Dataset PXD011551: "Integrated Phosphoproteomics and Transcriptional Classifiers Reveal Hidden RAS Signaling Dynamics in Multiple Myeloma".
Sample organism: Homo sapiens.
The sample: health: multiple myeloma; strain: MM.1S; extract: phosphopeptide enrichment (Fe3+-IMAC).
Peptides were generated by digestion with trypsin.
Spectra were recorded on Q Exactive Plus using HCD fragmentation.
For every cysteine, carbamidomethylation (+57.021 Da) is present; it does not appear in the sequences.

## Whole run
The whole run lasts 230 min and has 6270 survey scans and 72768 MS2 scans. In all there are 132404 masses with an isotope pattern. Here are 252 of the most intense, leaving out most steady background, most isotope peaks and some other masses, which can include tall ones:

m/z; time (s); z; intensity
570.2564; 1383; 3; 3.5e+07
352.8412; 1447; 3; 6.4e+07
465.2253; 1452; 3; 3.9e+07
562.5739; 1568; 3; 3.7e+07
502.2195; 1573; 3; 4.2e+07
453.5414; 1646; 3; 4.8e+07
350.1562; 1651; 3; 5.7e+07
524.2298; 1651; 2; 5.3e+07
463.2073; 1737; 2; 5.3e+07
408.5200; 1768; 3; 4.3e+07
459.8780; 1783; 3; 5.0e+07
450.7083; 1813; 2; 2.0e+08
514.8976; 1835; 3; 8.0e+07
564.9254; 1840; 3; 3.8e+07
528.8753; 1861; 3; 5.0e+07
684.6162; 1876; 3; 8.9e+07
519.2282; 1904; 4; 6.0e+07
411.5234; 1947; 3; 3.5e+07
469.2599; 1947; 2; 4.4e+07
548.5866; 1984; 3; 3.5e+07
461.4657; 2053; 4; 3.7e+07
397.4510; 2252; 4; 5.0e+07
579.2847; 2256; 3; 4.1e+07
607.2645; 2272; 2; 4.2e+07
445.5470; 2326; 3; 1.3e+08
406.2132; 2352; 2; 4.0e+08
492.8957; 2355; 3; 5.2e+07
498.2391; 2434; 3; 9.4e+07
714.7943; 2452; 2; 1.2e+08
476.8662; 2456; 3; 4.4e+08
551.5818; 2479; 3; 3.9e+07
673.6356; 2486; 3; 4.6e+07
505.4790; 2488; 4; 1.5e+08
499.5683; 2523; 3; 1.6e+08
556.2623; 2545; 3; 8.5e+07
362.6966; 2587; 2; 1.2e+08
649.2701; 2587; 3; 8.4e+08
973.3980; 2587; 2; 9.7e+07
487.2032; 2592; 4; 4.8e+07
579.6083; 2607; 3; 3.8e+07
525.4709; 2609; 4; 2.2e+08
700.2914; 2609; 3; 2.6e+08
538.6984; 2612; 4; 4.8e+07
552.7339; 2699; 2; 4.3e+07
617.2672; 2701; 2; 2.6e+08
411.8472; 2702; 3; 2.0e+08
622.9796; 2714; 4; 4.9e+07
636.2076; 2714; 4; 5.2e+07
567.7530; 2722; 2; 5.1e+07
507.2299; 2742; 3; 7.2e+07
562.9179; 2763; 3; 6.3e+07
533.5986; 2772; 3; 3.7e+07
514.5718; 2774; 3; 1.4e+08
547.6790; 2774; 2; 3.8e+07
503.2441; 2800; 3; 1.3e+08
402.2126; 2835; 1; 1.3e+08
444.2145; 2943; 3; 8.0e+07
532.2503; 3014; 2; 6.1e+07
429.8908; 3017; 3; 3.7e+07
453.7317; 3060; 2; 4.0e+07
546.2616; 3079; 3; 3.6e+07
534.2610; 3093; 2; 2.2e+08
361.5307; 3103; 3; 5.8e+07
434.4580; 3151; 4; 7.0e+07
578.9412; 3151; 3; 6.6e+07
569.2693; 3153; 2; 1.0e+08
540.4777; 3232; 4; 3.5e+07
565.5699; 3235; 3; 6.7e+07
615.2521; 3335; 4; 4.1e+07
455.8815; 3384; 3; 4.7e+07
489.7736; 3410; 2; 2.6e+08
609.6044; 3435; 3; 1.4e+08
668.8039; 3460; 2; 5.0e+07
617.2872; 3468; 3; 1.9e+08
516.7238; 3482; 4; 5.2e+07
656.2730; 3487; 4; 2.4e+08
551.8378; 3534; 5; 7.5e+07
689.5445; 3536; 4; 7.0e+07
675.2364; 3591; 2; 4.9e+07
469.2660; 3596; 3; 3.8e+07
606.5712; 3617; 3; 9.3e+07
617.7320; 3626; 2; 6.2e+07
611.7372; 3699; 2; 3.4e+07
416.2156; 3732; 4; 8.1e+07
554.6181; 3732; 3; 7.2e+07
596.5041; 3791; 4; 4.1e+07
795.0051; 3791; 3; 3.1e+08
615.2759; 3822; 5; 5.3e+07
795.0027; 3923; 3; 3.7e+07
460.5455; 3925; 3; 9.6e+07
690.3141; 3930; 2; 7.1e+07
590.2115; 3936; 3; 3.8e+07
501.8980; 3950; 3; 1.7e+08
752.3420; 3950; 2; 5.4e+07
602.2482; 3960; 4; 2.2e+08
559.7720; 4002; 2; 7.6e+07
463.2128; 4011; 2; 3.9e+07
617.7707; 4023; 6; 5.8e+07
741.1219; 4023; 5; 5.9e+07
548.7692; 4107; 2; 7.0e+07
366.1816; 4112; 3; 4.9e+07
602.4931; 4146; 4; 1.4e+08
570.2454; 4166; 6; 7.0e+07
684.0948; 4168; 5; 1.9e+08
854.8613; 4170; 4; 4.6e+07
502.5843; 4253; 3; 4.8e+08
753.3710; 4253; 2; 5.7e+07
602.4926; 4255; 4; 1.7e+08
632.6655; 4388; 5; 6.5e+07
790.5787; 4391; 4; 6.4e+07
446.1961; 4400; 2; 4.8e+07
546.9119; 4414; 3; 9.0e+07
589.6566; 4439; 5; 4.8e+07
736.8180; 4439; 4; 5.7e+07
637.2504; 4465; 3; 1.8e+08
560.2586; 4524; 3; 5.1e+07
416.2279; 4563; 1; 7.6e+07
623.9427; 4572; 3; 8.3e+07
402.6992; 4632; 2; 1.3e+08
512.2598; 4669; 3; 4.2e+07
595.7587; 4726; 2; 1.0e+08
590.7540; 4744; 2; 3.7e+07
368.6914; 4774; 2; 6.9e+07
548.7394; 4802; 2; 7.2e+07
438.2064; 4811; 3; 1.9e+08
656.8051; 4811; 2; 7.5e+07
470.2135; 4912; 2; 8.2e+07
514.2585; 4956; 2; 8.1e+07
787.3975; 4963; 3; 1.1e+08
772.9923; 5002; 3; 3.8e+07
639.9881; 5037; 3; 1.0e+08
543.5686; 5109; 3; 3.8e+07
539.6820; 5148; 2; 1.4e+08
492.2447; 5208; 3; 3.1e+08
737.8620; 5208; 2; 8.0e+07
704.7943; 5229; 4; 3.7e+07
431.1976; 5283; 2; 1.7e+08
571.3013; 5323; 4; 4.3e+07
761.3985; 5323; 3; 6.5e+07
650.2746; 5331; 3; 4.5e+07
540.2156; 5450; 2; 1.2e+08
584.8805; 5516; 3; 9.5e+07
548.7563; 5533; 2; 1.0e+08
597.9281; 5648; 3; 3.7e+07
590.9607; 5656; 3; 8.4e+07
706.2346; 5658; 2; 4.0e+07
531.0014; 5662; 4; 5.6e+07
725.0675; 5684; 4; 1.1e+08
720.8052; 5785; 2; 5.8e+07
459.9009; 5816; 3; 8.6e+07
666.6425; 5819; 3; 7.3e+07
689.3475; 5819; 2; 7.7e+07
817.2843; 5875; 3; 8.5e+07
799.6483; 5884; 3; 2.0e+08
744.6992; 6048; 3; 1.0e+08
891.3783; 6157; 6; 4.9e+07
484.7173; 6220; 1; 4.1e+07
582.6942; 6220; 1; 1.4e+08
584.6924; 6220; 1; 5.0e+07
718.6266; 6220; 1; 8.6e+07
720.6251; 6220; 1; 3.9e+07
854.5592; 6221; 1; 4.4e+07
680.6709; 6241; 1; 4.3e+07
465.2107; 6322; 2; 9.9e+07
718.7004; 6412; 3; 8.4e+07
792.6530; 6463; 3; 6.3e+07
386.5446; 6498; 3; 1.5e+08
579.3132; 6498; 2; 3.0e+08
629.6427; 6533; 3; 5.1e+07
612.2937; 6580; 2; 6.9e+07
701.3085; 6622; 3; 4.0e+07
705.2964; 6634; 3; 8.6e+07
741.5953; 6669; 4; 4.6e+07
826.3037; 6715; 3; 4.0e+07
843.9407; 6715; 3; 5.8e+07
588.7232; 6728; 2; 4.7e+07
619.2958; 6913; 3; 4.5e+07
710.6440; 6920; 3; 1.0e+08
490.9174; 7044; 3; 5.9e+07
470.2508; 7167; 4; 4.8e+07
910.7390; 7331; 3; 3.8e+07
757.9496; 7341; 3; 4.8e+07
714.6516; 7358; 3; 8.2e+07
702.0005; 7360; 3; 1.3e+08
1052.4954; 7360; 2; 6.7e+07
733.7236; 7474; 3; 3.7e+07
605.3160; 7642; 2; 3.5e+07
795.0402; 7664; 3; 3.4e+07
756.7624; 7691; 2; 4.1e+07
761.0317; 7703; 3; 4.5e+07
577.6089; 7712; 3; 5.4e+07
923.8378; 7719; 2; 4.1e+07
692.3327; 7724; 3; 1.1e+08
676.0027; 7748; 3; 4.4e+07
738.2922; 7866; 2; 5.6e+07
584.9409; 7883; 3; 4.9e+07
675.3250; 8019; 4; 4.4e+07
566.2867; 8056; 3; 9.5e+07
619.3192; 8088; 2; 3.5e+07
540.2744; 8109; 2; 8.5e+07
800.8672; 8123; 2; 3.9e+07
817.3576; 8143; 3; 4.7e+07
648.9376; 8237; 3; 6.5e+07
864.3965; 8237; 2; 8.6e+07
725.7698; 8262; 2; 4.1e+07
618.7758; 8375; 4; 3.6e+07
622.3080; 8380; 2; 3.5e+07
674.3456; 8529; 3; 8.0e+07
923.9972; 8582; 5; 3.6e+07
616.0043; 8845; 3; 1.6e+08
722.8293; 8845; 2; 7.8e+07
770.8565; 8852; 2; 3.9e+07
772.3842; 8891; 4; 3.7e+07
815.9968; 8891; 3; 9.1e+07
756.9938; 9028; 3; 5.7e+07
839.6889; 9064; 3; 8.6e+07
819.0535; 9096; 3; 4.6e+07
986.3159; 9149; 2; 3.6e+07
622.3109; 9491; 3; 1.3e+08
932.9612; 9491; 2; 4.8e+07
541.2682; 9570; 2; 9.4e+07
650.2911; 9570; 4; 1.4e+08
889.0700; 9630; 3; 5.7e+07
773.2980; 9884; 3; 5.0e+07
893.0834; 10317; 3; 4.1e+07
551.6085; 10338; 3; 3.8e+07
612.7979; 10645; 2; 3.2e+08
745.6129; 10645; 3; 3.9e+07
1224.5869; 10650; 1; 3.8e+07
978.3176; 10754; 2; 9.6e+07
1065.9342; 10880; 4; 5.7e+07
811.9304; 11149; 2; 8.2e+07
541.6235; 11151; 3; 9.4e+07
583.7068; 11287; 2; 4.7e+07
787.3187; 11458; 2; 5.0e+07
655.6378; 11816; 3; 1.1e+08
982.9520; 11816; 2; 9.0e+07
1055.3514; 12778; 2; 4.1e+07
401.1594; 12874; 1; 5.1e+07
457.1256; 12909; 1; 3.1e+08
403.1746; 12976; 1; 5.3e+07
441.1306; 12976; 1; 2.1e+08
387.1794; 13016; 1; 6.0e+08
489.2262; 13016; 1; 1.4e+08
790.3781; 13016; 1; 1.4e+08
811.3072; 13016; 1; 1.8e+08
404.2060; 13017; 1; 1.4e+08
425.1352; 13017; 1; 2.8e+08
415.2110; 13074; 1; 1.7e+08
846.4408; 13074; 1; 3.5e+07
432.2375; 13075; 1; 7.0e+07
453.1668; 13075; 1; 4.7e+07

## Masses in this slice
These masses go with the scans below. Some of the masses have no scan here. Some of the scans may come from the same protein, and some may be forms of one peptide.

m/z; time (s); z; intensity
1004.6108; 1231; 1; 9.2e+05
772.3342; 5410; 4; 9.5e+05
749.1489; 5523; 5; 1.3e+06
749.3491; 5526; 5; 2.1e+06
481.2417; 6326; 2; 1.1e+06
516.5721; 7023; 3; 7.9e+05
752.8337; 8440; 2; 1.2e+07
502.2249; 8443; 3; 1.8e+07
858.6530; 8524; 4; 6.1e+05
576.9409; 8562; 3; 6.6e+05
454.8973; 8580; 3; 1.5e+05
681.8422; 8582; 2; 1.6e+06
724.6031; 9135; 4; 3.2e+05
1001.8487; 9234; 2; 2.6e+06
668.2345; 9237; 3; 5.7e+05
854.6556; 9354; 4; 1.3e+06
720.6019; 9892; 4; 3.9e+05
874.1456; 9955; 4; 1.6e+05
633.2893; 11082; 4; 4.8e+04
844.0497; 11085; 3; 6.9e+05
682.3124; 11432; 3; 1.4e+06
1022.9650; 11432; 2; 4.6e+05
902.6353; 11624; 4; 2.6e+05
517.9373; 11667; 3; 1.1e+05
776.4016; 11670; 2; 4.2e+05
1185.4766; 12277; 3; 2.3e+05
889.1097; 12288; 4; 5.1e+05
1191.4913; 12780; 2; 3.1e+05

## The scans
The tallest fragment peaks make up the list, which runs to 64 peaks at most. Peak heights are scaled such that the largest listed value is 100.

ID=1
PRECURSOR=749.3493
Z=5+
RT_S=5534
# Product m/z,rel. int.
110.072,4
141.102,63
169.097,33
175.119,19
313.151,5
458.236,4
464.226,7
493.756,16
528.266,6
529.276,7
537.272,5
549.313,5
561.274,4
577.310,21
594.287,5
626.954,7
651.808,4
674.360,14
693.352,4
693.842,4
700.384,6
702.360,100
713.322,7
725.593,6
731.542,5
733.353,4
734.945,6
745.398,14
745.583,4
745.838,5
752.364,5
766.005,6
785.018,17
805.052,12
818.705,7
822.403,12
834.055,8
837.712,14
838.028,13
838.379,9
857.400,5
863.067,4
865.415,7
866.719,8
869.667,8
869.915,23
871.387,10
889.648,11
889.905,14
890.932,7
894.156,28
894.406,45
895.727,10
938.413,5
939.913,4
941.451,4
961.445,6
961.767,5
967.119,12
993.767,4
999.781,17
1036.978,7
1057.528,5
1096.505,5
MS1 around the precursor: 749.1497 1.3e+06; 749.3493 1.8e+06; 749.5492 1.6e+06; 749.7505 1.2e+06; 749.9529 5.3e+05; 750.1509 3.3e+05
Annotation: 175.119 -> y1; 702.360 -> y14^2+; 871.387 -> y18^2+; 939.913 -> y19^2+; 626.954 -> y19^3+; 713.322 -> y22^3+; 766.005 -> y24^3+; 785.018 -> y25^3+; 818.705 -> y26^3+; 837.712 -> y27^3+; 866.719 -> y28^3+; 895.727 -> y29^3+; 938.413 -> y31^3+; 999.781 -> y33^3+; 734.945 -> y39^5+; 169.097 -> b2; 745.398 -> b7; 493.756 -> b10^2+; 1057.528 -> b11; 529.276 -> b11^2+; 693.352 -> y14-18^2+; 693.842 -> y14-17^2+; 822.403 -> y18-98^2+; 890.932 -> y19-98^2+; 941.451 -> y20-98^2+; 141.102 -> a2; 313.151 -> int PSGA; 464.226 -> int PQTH; 561.274 -> int PPQTH; 577.310 -> int PQTHL; 674.360 -> int PPQTHL; 110.072 -> immonium H
Possible identities: {"APPQTHLPSGASSGTGSASATHGGGS(ph)PPGTRGPGASVHDR selected as M+1": "fairly confident, 85%", "something unlisted": "doubtful, 15%"}

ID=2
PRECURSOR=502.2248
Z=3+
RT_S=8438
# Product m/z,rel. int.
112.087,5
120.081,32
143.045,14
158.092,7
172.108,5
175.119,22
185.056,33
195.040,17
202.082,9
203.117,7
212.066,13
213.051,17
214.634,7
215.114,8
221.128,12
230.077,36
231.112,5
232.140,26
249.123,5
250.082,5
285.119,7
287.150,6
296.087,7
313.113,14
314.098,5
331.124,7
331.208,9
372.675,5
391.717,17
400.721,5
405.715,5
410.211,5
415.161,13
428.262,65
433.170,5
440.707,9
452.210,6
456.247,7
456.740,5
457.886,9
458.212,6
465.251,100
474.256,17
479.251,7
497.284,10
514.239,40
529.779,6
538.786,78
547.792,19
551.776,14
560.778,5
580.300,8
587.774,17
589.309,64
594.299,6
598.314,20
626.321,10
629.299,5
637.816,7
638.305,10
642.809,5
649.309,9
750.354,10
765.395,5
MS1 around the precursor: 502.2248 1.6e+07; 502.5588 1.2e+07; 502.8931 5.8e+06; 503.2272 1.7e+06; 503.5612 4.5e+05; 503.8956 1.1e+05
Annotation: 175.119 -> y1; 232.140 -> y2; 331.208 -> y3; 428.262 -> y4; 214.634 -> y4^2+; 440.707 -> y7^2+; 514.239 -> y8^2+; 587.774 -> y9^2+; 638.305 -> y10^2+; 230.077 -> b2; 331.124 -> b3; 158.092 -> y1-17; 215.114 -> y2-17; 497.284 -> y5-98; 626.321 -> y6-98; 391.717 -> y7-98^2+; 465.251 -> y8-98^2+; 538.786 -> y9-98^2+; 589.309 -> y10-98^2+; 629.299 -> y10-18^2+; 212.066 -> b2-18; 213.051 -> b2-17; 313.113 -> b3-18; 314.098 -> b3-17; 202.082 -> a2; 221.128 -> int TF-28; 231.112 -> int TF-18; 249.123 -> int TF; 112.087 -> immonium R-17; 120.081 -> immonium F
Possible identities: {"DNTFFRES(ph)PVGR": "confident, 99%"}

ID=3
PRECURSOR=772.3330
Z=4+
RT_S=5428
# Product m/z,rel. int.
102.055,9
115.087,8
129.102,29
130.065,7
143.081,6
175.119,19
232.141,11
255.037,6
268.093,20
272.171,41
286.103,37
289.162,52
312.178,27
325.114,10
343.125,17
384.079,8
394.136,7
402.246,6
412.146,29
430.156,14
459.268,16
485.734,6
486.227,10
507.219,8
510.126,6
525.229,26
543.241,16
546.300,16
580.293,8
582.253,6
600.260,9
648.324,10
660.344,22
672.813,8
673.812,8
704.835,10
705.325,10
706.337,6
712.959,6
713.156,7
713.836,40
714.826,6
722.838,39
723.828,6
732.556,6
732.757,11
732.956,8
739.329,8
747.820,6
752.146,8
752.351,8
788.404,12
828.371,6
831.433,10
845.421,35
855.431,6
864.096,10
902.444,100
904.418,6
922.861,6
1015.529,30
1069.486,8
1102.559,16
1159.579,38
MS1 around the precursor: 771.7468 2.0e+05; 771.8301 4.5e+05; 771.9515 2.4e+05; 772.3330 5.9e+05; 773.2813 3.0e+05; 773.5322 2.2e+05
Annotation: none
Possible identities: none found

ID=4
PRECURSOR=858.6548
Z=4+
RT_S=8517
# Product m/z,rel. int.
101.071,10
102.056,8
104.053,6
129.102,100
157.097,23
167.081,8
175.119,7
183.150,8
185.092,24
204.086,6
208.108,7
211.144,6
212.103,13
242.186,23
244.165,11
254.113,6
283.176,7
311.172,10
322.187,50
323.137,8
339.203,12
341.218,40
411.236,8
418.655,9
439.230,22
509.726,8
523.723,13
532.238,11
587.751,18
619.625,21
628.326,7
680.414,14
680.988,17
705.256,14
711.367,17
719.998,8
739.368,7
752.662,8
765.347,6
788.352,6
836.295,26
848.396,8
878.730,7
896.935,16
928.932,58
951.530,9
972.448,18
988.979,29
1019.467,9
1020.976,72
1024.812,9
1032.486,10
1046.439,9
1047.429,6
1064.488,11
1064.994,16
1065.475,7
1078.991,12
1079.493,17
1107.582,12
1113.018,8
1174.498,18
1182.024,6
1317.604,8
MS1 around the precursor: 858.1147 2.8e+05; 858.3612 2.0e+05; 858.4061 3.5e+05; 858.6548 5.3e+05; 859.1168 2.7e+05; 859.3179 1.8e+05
Annotation: 175.119 -> y1; 322.187 -> y2; 928.932 -> y17^2+; 619.625 -> y17^3+; 972.448 -> y18^2+; 1020.976 -> y19^2+; 680.988 -> y19^3+; 1064.488 -> y20^2+; 1113.018 -> y21^2+; 242.186 -> b2; 680.414 -> b8; 951.530 -> b11; 896.935 -> y17-64^2+; 988.979 -> y19-64^2+; 1032.486 -> y20-64^2+; 1107.582 -> b13-98; 212.103 -> int PGG; 283.176 -> int KPG; 311.172 -> int PGGV; 439.230 -> int PGGVGA; 102.056 -> immonium E; 104.053 -> immonium M; 1064.994 -> y20^2+ iso1
Possible identities: {"LKPGGVGAPSSSS(ph)PSPSPSARPGPPPSEEAM(ox)DFR selected as M+2": "tentative, 55%", "LKPGGVGAPSSS(ph)SPSPSPSARPGPPPSEEAM(ox)DFR selected as M+2": "doubtful, 25%", "LKPGGVGAPS(ph)SSSPSPSPSARPGPPPSEEAM(ox)DFR selected as M+2": "doubtful, 5%", "something unlisted": "doubtful, 15%"}

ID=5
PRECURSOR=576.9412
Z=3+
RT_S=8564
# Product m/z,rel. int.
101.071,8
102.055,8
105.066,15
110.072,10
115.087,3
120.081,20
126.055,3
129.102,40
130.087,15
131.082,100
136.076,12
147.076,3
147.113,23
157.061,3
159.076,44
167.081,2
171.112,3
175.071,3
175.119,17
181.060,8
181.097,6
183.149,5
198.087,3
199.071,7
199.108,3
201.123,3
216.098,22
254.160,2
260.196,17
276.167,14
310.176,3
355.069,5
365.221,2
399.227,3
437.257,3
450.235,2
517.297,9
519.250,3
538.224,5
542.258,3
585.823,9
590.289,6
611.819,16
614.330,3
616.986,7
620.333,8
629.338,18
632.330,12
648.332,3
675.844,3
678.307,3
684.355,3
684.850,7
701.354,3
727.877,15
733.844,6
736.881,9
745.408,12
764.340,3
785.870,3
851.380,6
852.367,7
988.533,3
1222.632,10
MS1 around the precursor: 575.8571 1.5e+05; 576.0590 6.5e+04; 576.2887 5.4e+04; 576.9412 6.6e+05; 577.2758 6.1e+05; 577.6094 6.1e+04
Annotation: 147.113 -> y1; 260.196 -> y2; 517.297 -> y4; 632.330 -> y5; 745.408 -> y6; 437.257 -> y7^2+; 988.533 -> y8; 785.870 -> y13^2+; 159.076 -> b2; 129.102 -> y1-18; 130.087 -> y1-17; 585.823 -> y10-98^2+; 629.338 -> y11-98^2+; 733.844 -> y12-17^2+; 736.881 -> y13-98^2+; 131.082 -> a2; 198.087 -> int SQ-18; 216.098 -> int SQ; 101.071 -> immonium Q; 102.055 -> immonium E
Possible identities: {"SASQSS(ph)LDKLDQELK": "fairly confident, 90%", "SASQS(ph)SLDKLDQELK": "doubtful, 5%"}

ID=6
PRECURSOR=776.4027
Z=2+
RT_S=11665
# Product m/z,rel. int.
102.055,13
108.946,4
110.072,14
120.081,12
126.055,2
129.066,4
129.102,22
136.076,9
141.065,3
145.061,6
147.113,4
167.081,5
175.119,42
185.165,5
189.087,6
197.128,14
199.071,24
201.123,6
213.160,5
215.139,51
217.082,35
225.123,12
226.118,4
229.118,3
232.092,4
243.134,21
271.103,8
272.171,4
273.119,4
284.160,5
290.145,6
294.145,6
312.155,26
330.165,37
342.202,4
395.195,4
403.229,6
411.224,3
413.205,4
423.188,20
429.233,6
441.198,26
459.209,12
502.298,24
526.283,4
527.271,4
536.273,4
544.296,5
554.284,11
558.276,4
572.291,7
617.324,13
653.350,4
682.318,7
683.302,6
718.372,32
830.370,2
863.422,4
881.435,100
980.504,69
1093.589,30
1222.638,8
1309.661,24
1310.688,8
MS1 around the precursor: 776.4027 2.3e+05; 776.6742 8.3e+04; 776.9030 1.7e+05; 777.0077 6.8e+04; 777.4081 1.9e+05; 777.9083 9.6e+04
Annotation: 175.119 -> y1; 290.145 -> y2; 403.229 -> y3; 502.298 -> y4; 617.324 -> y5; 718.372 -> y6; 881.435 -> y7; 980.504 -> y8; 1093.589 -> y9; 1222.638 -> y10; 1309.661 -> y11; 243.134 -> b2; 330.165 -> b3; 459.209 -> b4; 572.291 -> b5; 273.119 -> y2-17; 863.422 -> y7-18; 225.123 -> b2-18; 312.155 -> b3-18; 441.198 -> b4-18; 554.284 -> b5-18; 653.350 -> b6-18; 102.055 -> a1; 215.139 -> a2; 544.296 -> a5; 185.165 -> int LV-28; 189.087 -> int SE-28; 199.071 -> int SE-18; 201.123 -> int LS; 213.160 -> int LV; 217.082 -> int SE; 229.118 -> int LD; 342.202 -> int ELV; 429.233 -> int SELV; 136.076 -> immonium Y
Possible identities: {"ELSELVYTDVLDR": "confident, 99%"}

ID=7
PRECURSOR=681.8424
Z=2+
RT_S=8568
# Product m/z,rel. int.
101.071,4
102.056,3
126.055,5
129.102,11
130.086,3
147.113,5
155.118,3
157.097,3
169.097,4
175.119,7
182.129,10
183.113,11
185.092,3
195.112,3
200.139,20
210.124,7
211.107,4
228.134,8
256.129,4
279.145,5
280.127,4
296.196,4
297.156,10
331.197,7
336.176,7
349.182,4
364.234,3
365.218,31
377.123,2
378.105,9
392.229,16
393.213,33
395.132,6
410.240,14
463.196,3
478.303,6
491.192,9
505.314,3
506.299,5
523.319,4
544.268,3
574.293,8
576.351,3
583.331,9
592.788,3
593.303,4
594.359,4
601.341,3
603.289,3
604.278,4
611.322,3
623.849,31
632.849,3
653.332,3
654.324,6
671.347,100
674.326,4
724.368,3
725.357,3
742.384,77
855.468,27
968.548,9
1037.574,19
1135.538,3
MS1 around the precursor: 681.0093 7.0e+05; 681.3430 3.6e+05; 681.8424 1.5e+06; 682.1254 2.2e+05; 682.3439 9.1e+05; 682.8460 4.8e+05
Annotation: 175.119 -> y1; 349.182 -> y3; 574.293 -> y5; 671.347 -> y6; 336.176 -> y6^2+; 742.384 -> y7; 855.468 -> y8; 968.548 -> y9; 1135.538 -> y10; 228.134 -> b2; 395.132 -> b3; 653.332 -> y6-18; 654.324 -> y6-17; 724.368 -> y7-18; 725.357 -> y7-17; 1037.574 -> y10-98; 210.124 -> b2-18; 211.107 -> b2-17; 297.156 -> b3-98; 377.123 -> b3-18; 378.105 -> b3-17; 410.240 -> b4-98; 491.192 -> b4-17; 523.319 -> b5-98; 603.289 -> b5-18; 604.278 -> b5-17; 594.359 -> b6-98; 674.326 -> b6-18; 101.071 -> a1; 200.139 -> a2; 632.849 -> parent-98^2+; 169.097 -> int AP; 195.112 -> int PP
Possible identities: {"QVS(ph)LIAPPQSSR": "confident, 99%"}

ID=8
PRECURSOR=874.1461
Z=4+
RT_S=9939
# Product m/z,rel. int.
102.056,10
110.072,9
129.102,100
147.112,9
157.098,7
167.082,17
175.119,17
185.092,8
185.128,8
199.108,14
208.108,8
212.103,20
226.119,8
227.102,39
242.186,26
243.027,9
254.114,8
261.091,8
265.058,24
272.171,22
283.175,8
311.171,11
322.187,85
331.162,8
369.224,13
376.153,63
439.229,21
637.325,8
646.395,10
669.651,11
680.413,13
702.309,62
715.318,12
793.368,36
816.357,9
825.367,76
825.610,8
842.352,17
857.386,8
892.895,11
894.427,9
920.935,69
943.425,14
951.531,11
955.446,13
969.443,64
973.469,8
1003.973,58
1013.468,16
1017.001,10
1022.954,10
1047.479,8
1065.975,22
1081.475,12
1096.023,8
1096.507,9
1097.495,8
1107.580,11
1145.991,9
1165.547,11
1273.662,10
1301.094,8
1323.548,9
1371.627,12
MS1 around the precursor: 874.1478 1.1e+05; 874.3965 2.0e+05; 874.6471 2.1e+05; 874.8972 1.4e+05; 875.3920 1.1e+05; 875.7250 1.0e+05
Annotation: 175.119 -> y1; 322.187 -> y2; 1081.475 -> y9; 715.318 -> y13^2+; 793.368 -> y14^2+; 920.935 -> y17^2+; 702.309 -> y19^3+; 242.186 -> b2; 680.413 -> b8; 951.531 -> b11; 376.153 -> y6-17^2+; 955.446 -> y18-98^2+; 1003.973 -> y19-98^2+; 1047.479 -> y20-98^2+; 1096.023 -> y21-98^2+; 1107.580 -> b13-98; 1371.627 -> b15-18; 129.102 -> int GV-28; 157.098 -> int GV; 167.082 -> int PS-18; 185.092 -> int PS; 212.103 -> int PGG; 226.119 -> int GAP; 265.058 -> int S(ph)P; 283.175 -> int KPG; 311.171 -> int PGGV; 439.229 -> int PGGVGA; 102.056 -> immonium E
Possible identities: {"LKPGGVGAPSSSS(ph)PSPS(ph)PSARPGPPPSEEAMDFR": "tentative, 50%", "LKPGGVGAPSSS(ph)SPSPS(ph)PSARPGPPPSEEAMDFR": "doubtful, 15%", "LKPGGVGAPS(ph)SSSPSPS(ph)PSARPGPPPSEEAMDFR": "doubtful, 10%", "LKPGGVGAPSSSSPS(ph)PS(ph)PSARPGPPPSEEAMDFR": "doubtful, 5%", "something unlisted": "doubtful, 20%"}

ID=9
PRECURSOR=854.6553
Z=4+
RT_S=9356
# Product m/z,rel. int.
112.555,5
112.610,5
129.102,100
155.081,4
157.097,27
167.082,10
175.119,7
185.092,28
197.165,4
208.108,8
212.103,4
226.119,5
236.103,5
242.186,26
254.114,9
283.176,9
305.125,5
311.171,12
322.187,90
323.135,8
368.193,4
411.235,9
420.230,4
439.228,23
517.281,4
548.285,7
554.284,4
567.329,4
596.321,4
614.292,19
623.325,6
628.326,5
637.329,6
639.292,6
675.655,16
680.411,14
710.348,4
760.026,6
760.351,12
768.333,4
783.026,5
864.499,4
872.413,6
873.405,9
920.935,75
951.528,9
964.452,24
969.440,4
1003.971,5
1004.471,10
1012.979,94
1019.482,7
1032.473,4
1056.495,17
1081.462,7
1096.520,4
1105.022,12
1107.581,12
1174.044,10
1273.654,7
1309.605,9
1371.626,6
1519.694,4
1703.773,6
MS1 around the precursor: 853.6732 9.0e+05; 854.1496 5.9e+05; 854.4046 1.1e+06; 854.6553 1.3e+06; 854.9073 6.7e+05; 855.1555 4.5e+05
Annotation: 175.119 -> y1; 322.187 -> y2; 639.292 -> y5; 768.333 -> y6; 1081.462 -> y9; 872.413 -> y16^2+; 920.935 -> y17^2+; 614.292 -> y17^3+; 964.452 -> y18^2+; 1012.979 -> y19^2+; 675.655 -> y19^3+; 1056.495 -> y20^2+; 1105.022 -> y21^2+; 242.186 -> b2; 680.411 -> b8; 864.499 -> b10; 951.528 -> b11; 1003.971 -> y19-18^2+; 1004.471 -> y19-17^2+; 1107.581 -> b13-98; 1371.626 -> b15-18; 129.102 -> int GV-28; 155.081 -> int PG; 157.097 -> int GV; 167.082 -> int PS-18; 185.092 -> int PS; 212.103 -> int PGG; 226.119 -> int GAP; 283.176 -> int KPG; 311.171 -> int PGGV; 368.193 -> int PGGVG; 439.228 -> int PGGVGA
Possible identities: {"LKPGGVGAPSSSS(ph)PSPSPSARPGPPPSEEAMDFR selected as M+2": "tentative, 60%", "LKPGGVGAPSSS(ph)SPSPSPSARPGPPPSEEAMDFR selected as M+2": "doubtful, 20%", "something unlisted": "doubtful, 20%"}

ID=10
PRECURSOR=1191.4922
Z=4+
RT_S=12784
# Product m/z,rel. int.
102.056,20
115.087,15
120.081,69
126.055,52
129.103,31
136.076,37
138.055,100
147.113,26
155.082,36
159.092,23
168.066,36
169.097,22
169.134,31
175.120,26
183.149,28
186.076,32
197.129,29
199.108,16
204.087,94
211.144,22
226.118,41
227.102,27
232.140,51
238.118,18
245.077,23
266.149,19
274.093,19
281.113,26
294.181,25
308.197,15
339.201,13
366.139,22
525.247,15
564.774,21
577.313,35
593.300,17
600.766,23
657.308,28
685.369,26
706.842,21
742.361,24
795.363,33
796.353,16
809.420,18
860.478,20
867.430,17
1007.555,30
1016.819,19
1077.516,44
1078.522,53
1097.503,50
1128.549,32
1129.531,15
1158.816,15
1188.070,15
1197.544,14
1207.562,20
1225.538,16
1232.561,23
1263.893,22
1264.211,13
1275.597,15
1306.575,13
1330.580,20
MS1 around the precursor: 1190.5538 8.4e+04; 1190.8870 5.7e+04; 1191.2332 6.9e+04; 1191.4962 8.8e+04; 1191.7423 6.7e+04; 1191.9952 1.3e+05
Annotation: 175.120 -> y1; 232.140 -> y2; 795.363 -> y7; 1128.549 -> y10; 564.774 -> y10^2+; 1275.597 -> y11; 1097.503 -> y18^2+; 1232.561 -> y21^2+; 102.056 -> immonium E; 120.081 -> immonium F; 136.076 -> immonium Y; 159.092 -> immonium W
Possible identities: {"IGDEYAEDS(ph)S(ph)DEEDIRNTVGNVPLEWYDDFPHVGYDLDGR selected as M+1": "doubtful, 25%", "IGDEYAEDS(ph)SDEEDIRNT(ph)VGNVPLEWYDDFPHVGYDLDGR selected as M+1": "doubtful, 10%", "IGDEYAEDSS(ph)DEEDIRNT(ph)VGNVPLEWYDDFPHVGYDLDGR selected as M+1": "doubtful, 5%", "IGDEY(ph)AEDS(ph)SDEEDIRNTVGNVPLEWYDDFPHVGYDLDGR selected as M+1": "doubtful, 5%", "something unlisted": "tentative, 55%"}

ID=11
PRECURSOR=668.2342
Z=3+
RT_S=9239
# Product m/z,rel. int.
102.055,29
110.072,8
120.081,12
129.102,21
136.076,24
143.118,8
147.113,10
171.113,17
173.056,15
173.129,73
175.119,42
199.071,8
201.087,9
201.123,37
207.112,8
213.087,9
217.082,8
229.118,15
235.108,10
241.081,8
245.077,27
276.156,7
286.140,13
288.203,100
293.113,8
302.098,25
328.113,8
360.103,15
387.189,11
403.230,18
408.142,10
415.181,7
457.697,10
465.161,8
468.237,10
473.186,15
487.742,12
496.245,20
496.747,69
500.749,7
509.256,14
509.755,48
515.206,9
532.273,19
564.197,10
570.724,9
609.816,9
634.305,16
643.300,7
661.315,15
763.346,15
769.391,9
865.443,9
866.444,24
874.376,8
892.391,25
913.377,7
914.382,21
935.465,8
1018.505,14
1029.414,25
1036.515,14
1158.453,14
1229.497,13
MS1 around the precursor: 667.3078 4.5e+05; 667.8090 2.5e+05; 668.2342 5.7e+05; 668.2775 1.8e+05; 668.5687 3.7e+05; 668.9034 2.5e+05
Annotation: 175.119 -> y1; 288.203 -> y2; 403.230 -> y3; 532.273 -> y4; 661.315 -> y5; 171.113 -> b2; 286.140 -> b3; 415.181 -> b4; 643.300 -> y5-18; 564.197 -> y9-98^2+; 143.118 -> a2; 387.189 -> a4; 302.098 -> int GDE; 408.142 -> int DEY; 465.161 -> int GDEY; 102.055 -> immonium E; 136.076 -> immonium Y
Possible identities: {"IGDEYAEDS(ph)S(ph)DEEDIR": "confident, 98%"}

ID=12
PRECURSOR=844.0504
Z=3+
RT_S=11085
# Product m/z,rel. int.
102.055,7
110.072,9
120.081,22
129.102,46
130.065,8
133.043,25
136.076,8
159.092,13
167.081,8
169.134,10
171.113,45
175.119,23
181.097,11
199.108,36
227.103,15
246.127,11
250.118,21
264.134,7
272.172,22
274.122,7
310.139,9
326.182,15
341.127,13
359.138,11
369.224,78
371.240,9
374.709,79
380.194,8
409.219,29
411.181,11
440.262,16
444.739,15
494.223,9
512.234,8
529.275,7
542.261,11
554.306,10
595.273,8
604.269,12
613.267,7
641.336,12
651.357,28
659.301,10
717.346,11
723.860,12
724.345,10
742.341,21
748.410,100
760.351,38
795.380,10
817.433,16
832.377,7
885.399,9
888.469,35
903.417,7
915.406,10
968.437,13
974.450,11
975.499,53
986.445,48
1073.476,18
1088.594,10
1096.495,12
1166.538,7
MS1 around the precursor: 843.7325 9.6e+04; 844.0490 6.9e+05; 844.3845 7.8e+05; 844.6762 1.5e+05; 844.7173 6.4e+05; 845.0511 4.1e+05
Annotation: 175.119 -> y1; 272.172 -> y2; 369.224 -> y3; 440.262 -> y4; 554.306 -> y5; 651.357 -> y6; 326.182 -> y6^2+; 748.410 -> y7; 374.709 -> y7^2+; 915.406 -> y8; 1073.476 -> y10; 199.108 -> b2; 512.234 -> b5; 760.351 -> b7; 986.445 -> b9; 817.433 -> y8-98; 409.219 -> y8-98^2+; 888.469 -> y9-98; 444.739 -> y9-98^2+; 975.499 -> y10-98; 1088.594 -> y11-98; 723.860 -> y14-98^2+; 181.097 -> b2-18; 494.223 -> b5-18; 595.273 -> b6-18; 742.341 -> b7-18; 968.437 -> b9-18; 171.113 -> a2; 227.103 -> int PE; 246.127 -> int CL-28; 274.122 -> int CL; 310.139 -> int PPD; 341.127 -> int PTC-18; 359.138 -> int PTC; 380.194 -> int PPNA; 659.301 -> int PPDTTF; 102.055 -> immonium E; 120.081 -> immonium F; 133.043 -> immonium C(cam)
Possible identities: {"TPPDTTFPEPTCLSAS(ph)PPNAPPR": "confident, 99%"}

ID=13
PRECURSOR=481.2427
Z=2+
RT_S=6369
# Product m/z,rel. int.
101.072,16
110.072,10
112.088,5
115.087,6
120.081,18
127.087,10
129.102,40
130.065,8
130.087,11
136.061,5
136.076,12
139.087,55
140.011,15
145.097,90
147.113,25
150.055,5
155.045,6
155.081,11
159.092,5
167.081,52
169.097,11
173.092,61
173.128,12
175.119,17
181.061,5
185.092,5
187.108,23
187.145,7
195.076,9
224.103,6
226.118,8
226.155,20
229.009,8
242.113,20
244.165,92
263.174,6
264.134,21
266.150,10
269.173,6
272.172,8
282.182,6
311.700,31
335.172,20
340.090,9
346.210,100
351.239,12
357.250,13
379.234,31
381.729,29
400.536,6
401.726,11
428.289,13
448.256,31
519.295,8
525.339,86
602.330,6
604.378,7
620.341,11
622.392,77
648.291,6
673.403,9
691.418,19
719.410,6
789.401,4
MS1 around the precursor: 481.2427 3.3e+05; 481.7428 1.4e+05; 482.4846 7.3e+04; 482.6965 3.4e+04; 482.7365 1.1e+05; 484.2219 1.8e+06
Annotation: 147.113 -> y1; 244.165 -> y2; 357.250 -> y3; 428.289 -> y4; 525.339 -> y5; 263.174 -> y5^2+; 622.392 -> y6; 311.700 -> y6^2+; 173.092 -> b2; 340.090 -> b3; 129.102 -> y1-18; 130.087 -> y1-17; 226.155 -> y2-18; 691.418 -> y7-98; 346.210 -> y7-98^2+; 381.729 -> y8-98^2+; 155.081 -> b2-18; 242.113 -> b3-98; 620.341 -> b7-98; 145.097 -> a2; 169.097 -> int PA; 266.150 -> int PPA; 282.182 -> int PAL; 379.234 -> int PPAL
Possible identities: {"TAS(ph)PPALPK": "confident, 99%"}

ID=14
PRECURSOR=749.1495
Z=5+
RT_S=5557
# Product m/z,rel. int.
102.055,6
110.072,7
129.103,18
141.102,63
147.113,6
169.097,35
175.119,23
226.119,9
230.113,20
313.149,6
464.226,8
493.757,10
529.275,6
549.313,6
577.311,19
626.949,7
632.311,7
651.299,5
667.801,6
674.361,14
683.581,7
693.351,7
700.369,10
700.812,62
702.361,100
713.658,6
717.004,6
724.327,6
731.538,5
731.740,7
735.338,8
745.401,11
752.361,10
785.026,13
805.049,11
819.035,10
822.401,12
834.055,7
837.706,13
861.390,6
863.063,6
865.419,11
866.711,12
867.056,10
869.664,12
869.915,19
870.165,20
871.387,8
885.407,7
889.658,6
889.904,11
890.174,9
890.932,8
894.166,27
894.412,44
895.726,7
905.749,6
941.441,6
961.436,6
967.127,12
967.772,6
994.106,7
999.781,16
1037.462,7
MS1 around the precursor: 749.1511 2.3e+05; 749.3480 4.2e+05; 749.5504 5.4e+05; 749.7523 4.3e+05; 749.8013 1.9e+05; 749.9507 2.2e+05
Annotation: 175.119 -> y1; 702.361 -> y14^2+; 871.387 -> y18^2+; 626.949 -> y19^3+; 785.026 -> y25^3+; 837.706 -> y27^3+; 866.711 -> y28^3+; 895.726 -> y29^3+; 999.781 -> y33^3+; 1037.462 -> y34^3+; 169.097 -> b2; 632.311 -> b6; 745.401 -> b7; 493.757 -> b10^2+; 529.275 -> b11^2+; 724.327 -> y7-17; 693.351 -> y14-18^2+; 822.401 -> y18-98^2+; 890.932 -> y19-98^2+; 941.441 -> y20-98^2+; 141.102 -> a2; 226.119 -> int PQ; 230.113 -> int QT; 313.149 -> int PSGA; 464.226 -> int PQTH; 577.311 -> int PQTHL; 674.361 -> int PPQTHL; 110.072 -> immonium H
Possible identities: {"APPQTHLPSGASSGTGSASATHGGGS(ph)PPGTRGPGASVHDR": "fairly confident, 85%", "something unlisted": "doubtful, 15%"}

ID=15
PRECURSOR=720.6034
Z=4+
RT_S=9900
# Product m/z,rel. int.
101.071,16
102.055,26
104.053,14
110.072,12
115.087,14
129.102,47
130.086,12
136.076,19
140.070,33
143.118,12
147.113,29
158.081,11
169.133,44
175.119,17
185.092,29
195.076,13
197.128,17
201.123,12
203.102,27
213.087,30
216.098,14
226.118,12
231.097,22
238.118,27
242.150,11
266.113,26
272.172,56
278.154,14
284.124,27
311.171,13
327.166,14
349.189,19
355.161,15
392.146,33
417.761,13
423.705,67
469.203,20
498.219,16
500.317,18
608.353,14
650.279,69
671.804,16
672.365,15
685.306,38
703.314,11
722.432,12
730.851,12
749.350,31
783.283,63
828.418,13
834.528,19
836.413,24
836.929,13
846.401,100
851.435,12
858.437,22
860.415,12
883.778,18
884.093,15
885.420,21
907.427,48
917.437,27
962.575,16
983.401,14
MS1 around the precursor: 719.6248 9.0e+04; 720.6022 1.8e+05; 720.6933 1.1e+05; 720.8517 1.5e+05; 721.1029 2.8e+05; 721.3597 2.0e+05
Annotation: 147.113 -> y1; 278.154 -> y2; 349.189 -> y3; 650.279 -> y6; 749.350 -> y7; 846.401 -> y8; 423.705 -> y8^2+; 917.437 -> y9; 836.413 -> y23^3+; 883.778 -> y25^3+; 231.097 -> b2; 129.102 -> y1-18; 130.086 -> y1-17; 213.087 -> b2-18; 284.124 -> b3-18; 355.161 -> b4-18; 469.203 -> b6-18; 102.055 -> a1; 203.102 -> a2; 327.166 -> int PQT; 498.219 -> int PVGED; 101.071 -> immonium Q; 104.053 -> immonium M
Possible identities: {"ETAAGGLTLKEERS(ph)PQTLAPVGEDAMK": "leaning, 65%", "ETAAGGLT(ph)LKEERSPQTLAPVGEDAMK": "doubtful, 15%", "ETAAGGLTLKEERSPQT(ph)LAPVGEDAMK": "doubtful, 10%"}

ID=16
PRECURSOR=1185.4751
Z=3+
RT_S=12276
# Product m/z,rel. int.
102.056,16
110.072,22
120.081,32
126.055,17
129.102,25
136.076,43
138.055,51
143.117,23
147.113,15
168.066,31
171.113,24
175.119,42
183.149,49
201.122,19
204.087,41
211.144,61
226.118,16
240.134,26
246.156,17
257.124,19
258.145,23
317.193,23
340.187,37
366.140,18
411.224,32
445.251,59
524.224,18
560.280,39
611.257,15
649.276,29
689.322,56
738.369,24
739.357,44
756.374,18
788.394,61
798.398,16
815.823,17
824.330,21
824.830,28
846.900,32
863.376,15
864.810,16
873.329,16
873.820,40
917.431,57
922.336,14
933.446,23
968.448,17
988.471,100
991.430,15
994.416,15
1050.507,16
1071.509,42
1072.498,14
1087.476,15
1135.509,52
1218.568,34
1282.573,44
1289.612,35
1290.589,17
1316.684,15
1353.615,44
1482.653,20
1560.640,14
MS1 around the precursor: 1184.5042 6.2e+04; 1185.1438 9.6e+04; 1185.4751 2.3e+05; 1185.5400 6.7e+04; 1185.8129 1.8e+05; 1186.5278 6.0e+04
Annotation: 175.119 -> y1; 246.156 -> y2; 317.193 -> y3; 445.251 -> y4; 560.280 -> y5; 689.322 -> y6; 788.394 -> y7; 917.431 -> y8; 988.471 -> y9; 1135.509 -> y10; 1282.573 -> y11; 1353.615 -> y12; 1482.653 -> y13; 846.900 -> y15^2+; 257.124 -> b2; 756.374 -> b6; 1071.509 -> y10-64; 1218.568 -> y11-64; 1289.612 -> y12-64; 524.224 -> b4-17; 611.257 -> b5-17; 738.369 -> b6-18; 739.357 -> b6-17; 1050.507 -> b9-17; 864.810 -> b14-18^2+; 183.149 -> int PL-28; 211.144 -> int PL; 340.187 -> int PLE; 411.224 -> int PLEA; 102.056 -> immonium E; 110.072 -> immonium H; 120.081 -> immonium F
Possible identities: {"QQFHSKPVDS(ph)DS(ph)DDDPLEAFM(ox)AEVEDQAAR selected as M+1": "confident, 98%"}

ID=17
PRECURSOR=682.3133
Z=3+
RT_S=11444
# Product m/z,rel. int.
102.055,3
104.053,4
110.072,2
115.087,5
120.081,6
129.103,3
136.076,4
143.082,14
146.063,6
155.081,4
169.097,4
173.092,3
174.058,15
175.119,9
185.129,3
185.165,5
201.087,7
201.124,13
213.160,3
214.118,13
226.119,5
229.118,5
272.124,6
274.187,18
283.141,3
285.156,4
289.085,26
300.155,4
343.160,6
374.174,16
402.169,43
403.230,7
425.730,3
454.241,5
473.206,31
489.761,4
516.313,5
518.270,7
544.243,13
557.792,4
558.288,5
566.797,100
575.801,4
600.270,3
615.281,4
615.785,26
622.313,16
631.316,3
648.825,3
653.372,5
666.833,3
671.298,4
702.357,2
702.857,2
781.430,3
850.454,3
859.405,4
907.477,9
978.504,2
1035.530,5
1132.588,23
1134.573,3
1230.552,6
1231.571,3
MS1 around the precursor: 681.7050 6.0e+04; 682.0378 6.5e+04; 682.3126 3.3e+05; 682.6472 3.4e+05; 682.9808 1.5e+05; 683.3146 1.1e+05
Annotation: 175.119 -> y1; 274.187 -> y2; 403.230 -> y3; 516.313 -> y4; 653.372 -> y5; 781.430 -> y6; 1230.552 -> y11; 615.785 -> y11^2+; 174.058 -> b1; 289.085 -> b2; 402.169 -> b3; 473.206 -> b4; 544.243 -> b5; 615.281 -> b6; 850.454 -> y7-98; 425.730 -> y7-98^2+; 907.477 -> y8-98; 454.241 -> y8-98^2+; 978.504 -> y9-98; 489.761 -> y9-98^2+; 1035.530 -> y10-98; 518.270 -> y10-98^2+; 1132.588 -> y11-98; 566.797 -> y11-98^2+; 631.316 -> y12-98^2+; 671.298 -> y12-18^2+; 666.833 -> y13-98^2+; 702.357 -> y14-98^2+; 146.063 -> a1; 374.174 -> a3; 115.087 -> int AA-28; 143.082 -> int AA; 155.081 -> int PG; 173.092 -> int AE-28; 185.129 -> int LA; 201.087 -> int AE; 201.124 -> int DL-28; 214.118 -> int AAA; 226.119 -> int PGA; 229.118 -> int DL; 272.124 -> int AAE; 283.141 -> int PGAG; 285.156 -> int AAAA; 300.155 -> int DLA; 343.160 -> int AAAE; 102.055 -> immonium E; 104.053 -> immonium M; 110.072 -> immonium H; 702.857 -> y14-98^2+ iso1
Possible identities: {"(ac)-MDLAAAAEPGAGS(ph)QHLEVR": "confident, 99%"}

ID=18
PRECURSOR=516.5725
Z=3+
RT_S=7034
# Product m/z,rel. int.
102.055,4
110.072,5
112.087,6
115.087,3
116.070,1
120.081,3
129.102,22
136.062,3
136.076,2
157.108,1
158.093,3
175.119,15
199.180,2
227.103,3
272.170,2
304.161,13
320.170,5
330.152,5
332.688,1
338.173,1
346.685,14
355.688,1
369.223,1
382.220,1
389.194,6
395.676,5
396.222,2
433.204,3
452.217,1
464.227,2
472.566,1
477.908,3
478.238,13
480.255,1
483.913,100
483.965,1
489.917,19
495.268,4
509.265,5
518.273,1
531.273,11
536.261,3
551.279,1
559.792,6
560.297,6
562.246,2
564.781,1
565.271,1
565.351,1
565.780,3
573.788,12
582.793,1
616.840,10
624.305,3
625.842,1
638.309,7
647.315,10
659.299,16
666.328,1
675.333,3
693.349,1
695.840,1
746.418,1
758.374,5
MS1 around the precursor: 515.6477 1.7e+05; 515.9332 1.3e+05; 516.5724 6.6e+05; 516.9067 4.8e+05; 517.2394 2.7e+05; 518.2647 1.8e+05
Annotation: 175.119 -> y1; 304.161 -> y2; 433.204 -> y3; 562.246 -> y4; 659.299 -> y5; 330.152 -> y5^2+; 758.374 -> y6; 531.273 -> y8^2+; 320.170 -> b2; 395.676 -> b5^2+; 157.108 -> y1-18; 158.093 -> y1-17; 565.780 -> y9-98^2+; 647.315 -> y10-98^2+; 389.194 -> b3-98; 536.261 -> b4-98; 346.685 -> b5-98^2+; 396.222 -> b6-98^2+; 509.265 -> b8-98^2+; 573.788 -> b9-98^2+; 638.309 -> b10-98^2+; 483.913 -> parent-98^3+; 227.103 -> int PE; 102.055 -> immonium E; 112.087 -> immonium R-17; 120.081 -> immonium F; 136.076 -> immonium Y
Possible identities: {"RYS(ph)FRVPEEER": "confident, 99%"}

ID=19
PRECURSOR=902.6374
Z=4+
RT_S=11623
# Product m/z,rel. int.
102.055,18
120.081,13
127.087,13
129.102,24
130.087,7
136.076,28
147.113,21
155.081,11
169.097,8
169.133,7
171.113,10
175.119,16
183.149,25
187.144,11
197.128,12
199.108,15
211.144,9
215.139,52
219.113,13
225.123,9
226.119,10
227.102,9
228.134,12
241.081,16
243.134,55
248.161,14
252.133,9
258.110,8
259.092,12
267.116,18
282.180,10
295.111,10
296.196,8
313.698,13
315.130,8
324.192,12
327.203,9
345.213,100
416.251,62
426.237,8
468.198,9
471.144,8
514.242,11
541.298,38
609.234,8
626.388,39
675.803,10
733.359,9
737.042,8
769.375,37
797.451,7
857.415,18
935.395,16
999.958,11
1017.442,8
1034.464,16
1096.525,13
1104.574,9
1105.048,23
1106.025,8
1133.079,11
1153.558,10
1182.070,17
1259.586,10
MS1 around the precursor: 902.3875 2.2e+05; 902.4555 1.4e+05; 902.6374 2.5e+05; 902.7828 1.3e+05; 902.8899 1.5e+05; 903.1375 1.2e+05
Annotation: 147.113 -> y1; 248.161 -> y2; 345.213 -> y3; 416.251 -> y4; 626.388 -> y6; 313.698 -> y6^2+; 797.451 -> y8; 295.111 -> b2; 609.234 -> b5; 935.395 -> b9; 1034.464 -> b10; 129.102 -> y1-18; 130.087 -> y1-17; 327.203 -> y3-18; 1096.525 -> y11-98; 1259.586 -> y12-98; 1017.442 -> b10-17; 267.116 -> a2; 228.134 -> int AGV; 282.180 -> int PIA; 315.130 -> int AEN; 426.237 -> int PTAGV; 102.055 -> immonium E; 136.076 -> immonium Y
Possible identities: {"YMAENPTAGVVQEEEEDNLEYDS(ph)DGNPIAPTK selected as M+2": "fairly confident, 85%", "something unlisted": "doubtful, 15%"}

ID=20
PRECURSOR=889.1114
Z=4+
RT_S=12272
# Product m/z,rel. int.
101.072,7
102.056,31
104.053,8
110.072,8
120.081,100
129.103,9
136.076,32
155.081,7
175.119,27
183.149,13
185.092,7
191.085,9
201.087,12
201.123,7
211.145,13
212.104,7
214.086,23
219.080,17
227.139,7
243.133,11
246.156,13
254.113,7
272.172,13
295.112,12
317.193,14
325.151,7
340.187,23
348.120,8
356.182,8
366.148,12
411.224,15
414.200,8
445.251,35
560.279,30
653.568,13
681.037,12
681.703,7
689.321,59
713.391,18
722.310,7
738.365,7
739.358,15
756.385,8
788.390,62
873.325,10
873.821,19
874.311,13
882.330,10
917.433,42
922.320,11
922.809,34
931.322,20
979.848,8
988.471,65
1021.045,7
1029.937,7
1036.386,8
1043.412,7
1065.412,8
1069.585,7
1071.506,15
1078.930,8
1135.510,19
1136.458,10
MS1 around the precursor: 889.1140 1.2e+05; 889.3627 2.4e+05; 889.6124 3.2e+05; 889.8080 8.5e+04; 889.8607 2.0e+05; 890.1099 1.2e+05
Annotation: 175.119 -> y1; 246.156 -> y2; 317.193 -> y3; 445.251 -> y4; 560.279 -> y5; 689.321 -> y6; 788.390 -> y7; 917.433 -> y8; 988.471 -> y9; 1135.510 -> y10; 756.385 -> b6; 931.322 -> b15^2+; 979.848 -> b16^2+; 653.568 -> b16^3+; 1036.386 -> b17^2+; 1071.506 -> y10-64; 738.365 -> b6-18; 739.358 -> b6-17; 882.330 -> b15-98^2+; 922.320 -> b15-18^2+; 922.809 -> b15-17^2+; 101.072 -> a1; 183.149 -> int PL-28; 191.085 -> int M(ox)A-28; 201.087 -> int EA; 211.145 -> int PL; 219.080 -> int M(ox)A; 243.133 -> int LE; 295.112 -> int FM(ox); 340.187 -> int PLE; 348.120 -> int M(ox)AE; 366.148 -> int AFM(ox); 411.224 -> int PLEA; 102.056 -> immonium E; 104.053 -> immonium M; 110.072 -> immonium H; 120.081 -> immonium F
Possible identities: {"QQFHSKPVDS(ph)DS(ph)DDDPLEAFM(ox)AEVEDQAAR": "fairly confident, 85%", "QQFHS(ph)KPVDS(ph)DSDDDPLEAFM(ox)AEVEDQAAR": "doubtful, 5%", "QQFHS(ph)KPVDSDS(ph)DDDPLEAFM(ox)AEVEDQAAR": "doubtful, 5%"}

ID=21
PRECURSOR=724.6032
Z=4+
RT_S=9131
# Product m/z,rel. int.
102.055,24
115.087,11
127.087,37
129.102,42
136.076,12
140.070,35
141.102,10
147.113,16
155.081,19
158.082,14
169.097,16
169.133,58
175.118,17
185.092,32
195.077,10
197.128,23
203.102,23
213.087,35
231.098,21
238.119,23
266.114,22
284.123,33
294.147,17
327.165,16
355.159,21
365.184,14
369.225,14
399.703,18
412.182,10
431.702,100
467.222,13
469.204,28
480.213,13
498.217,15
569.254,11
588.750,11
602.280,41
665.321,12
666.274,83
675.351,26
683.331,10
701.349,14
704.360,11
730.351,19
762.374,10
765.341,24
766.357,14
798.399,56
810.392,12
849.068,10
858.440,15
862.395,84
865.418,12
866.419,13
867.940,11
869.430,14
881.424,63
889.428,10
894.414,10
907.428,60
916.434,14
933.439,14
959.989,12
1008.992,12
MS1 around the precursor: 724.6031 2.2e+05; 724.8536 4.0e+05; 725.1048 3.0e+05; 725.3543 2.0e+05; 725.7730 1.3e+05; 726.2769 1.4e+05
Annotation: 147.113 -> y1; 294.147 -> y2; 365.184 -> y3; 480.213 -> y4; 666.274 -> y6; 765.341 -> y7; 862.395 -> y8; 431.702 -> y8^2+; 933.439 -> y9; 467.222 -> y9^2+; 865.418 -> y24^3+; 231.098 -> b2; 701.349 -> b8; 129.102 -> y1-18; 602.280 -> y6-64; 798.399 -> y8-64; 399.703 -> y8-64^2+; 869.430 -> y9-64; 213.087 -> b2-18; 284.123 -> b3-18; 355.159 -> b4-18; 412.182 -> b5-18; 469.204 -> b6-18; 683.331 -> b8-18; 916.434 -> b17-18^2+; 1008.992 -> b19-17^2+; 102.055 -> a1; 203.102 -> a2; 141.102 -> int AP-28; 169.097 -> int AP; 169.133 -> int PV-28; 197.128 -> int PV; 327.165 -> int PQT; 498.217 -> int PVGED; 569.254 -> int PVGEDA
Possible identities: {"ETAAGGLTLKEERS(ph)PQTLAPVGEDAM(ox)K": "leaning, 75%", "ETAAGGLTLKEERSPQT(ph)LAPVGEDAM(ox)K": "doubtful, 10%", "ETAAGGLT(ph)LKEERSPQTLAPVGEDAM(ox)K": "doubtful, 5%"}

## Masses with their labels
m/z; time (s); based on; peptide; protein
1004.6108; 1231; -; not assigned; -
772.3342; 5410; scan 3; not assigned; -
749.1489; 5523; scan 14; APPQTHLPSGASSGTGSASATHGGGS(ph)PPGTRGPGASVHDR; BAG6
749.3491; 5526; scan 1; APPQTHLPSGASSGTGSASATHGGGS(ph)PPGTRGPGASVHDR selected as M+1; BAG6
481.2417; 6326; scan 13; TAS(ph)PPALPK; PRDM2
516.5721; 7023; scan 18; RYS(ph)FRVPEEER; CDC42BPA
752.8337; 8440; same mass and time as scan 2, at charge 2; DNTFFRES(ph)PVGR; PPHLN1
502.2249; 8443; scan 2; DNTFFRES(ph)PVGR; PPHLN1
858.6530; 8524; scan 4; LKPGGVGAPSSSS(ph)PSPSPSARPGPPPSEEAM(ox)DFR selected as M+2 (site uncertain); SYMPK
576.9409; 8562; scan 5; SASQSS(ph)LDKLDQELK (site uncertain); SPAG9
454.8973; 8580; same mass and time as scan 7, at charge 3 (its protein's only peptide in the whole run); QVS(ph)LIAPPQSSR; ZFP64 (or a close relative) (rests on one peptide)
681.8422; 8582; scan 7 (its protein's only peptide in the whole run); QVS(ph)LIAPPQSSR; ZFP64 (or a close relative) (rests on one peptide)
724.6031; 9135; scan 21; ETAAGGLTLKEERS(ph)PQTLAPVGEDAM(ox)K (site uncertain); SYMPK
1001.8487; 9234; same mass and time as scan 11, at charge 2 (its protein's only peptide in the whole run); IGDEYAEDS(ph)S(ph)DEEDIR; BOP1 (rests on one peptide)
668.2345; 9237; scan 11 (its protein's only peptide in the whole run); IGDEYAEDS(ph)S(ph)DEEDIR; BOP1 (rests on one peptide)
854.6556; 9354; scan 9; LKPGGVGAPSSSS(ph)PSPSPSARPGPPPSEEAMDFR selected as M+2 (site uncertain); SYMPK
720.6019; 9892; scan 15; ETAAGGLTLKEERS(ph)PQTLAPVGEDAMK (site uncertain); SYMPK
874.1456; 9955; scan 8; LKPGGVGAPSSSS(ph)PSPS(ph)PSARPGPPPSEEAMDFR (only a guess); SYMPK, if the peptide is right
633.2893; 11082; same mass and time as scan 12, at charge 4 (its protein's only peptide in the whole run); TPPDTTFPEPTCLSAS(ph)PPNAPPR; ARHGAP10 (rests on one peptide)
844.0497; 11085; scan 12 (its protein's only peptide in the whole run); TPPDTTFPEPTCLSAS(ph)PPNAPPR; ARHGAP10 (rests on one peptide)
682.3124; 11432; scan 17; (ac)-MDLAAAAEPGAGS(ph)QHLEVR; MCM6
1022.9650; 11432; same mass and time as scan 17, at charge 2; (ac)-MDLAAAAEPGAGS(ph)QHLEVR; MCM6
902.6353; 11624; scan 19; YMAENPTAGVVQEEEEDNLEYDS(ph)DGNPIAPTK selected as M+2; DDX42
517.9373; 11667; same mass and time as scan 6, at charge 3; ELSELVYTDVLDR; MZB1
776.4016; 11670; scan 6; ELSELVYTDVLDR; MZB1
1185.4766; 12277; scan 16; QQFHSKPVDS(ph)DS(ph)DDDPLEAFM(ox)AEVEDQAAR selected as M+1; DDX42
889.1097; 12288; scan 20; QQFHSKPVDS(ph)DS(ph)DDDPLEAFM(ox)AEVEDQAAR (site uncertain); DDX42
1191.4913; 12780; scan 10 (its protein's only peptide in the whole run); IGDEYAEDS(ph)S(ph)DEEDIRNTVGNVPLEWYDDFPHVGYDLDGR selected as M+1 (only a guess); BOP1, if the peptide is right (rests on one peptide)

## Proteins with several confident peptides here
- Scans 4, 9, 15 and 21: 2 peptides of Symplekin (SYMPK, Q92797). These scans cover residues 1159-1192 and 1230-1256 of its 1274 residues. Scan 8 may belong here too.
- Scans 16, 19 and 20: 2 peptides of ATP-dependent RNA helicase DDX42 (DDX42, Q86XP3). These scans cover residues 100-129 and 163-194 of its 938 residues.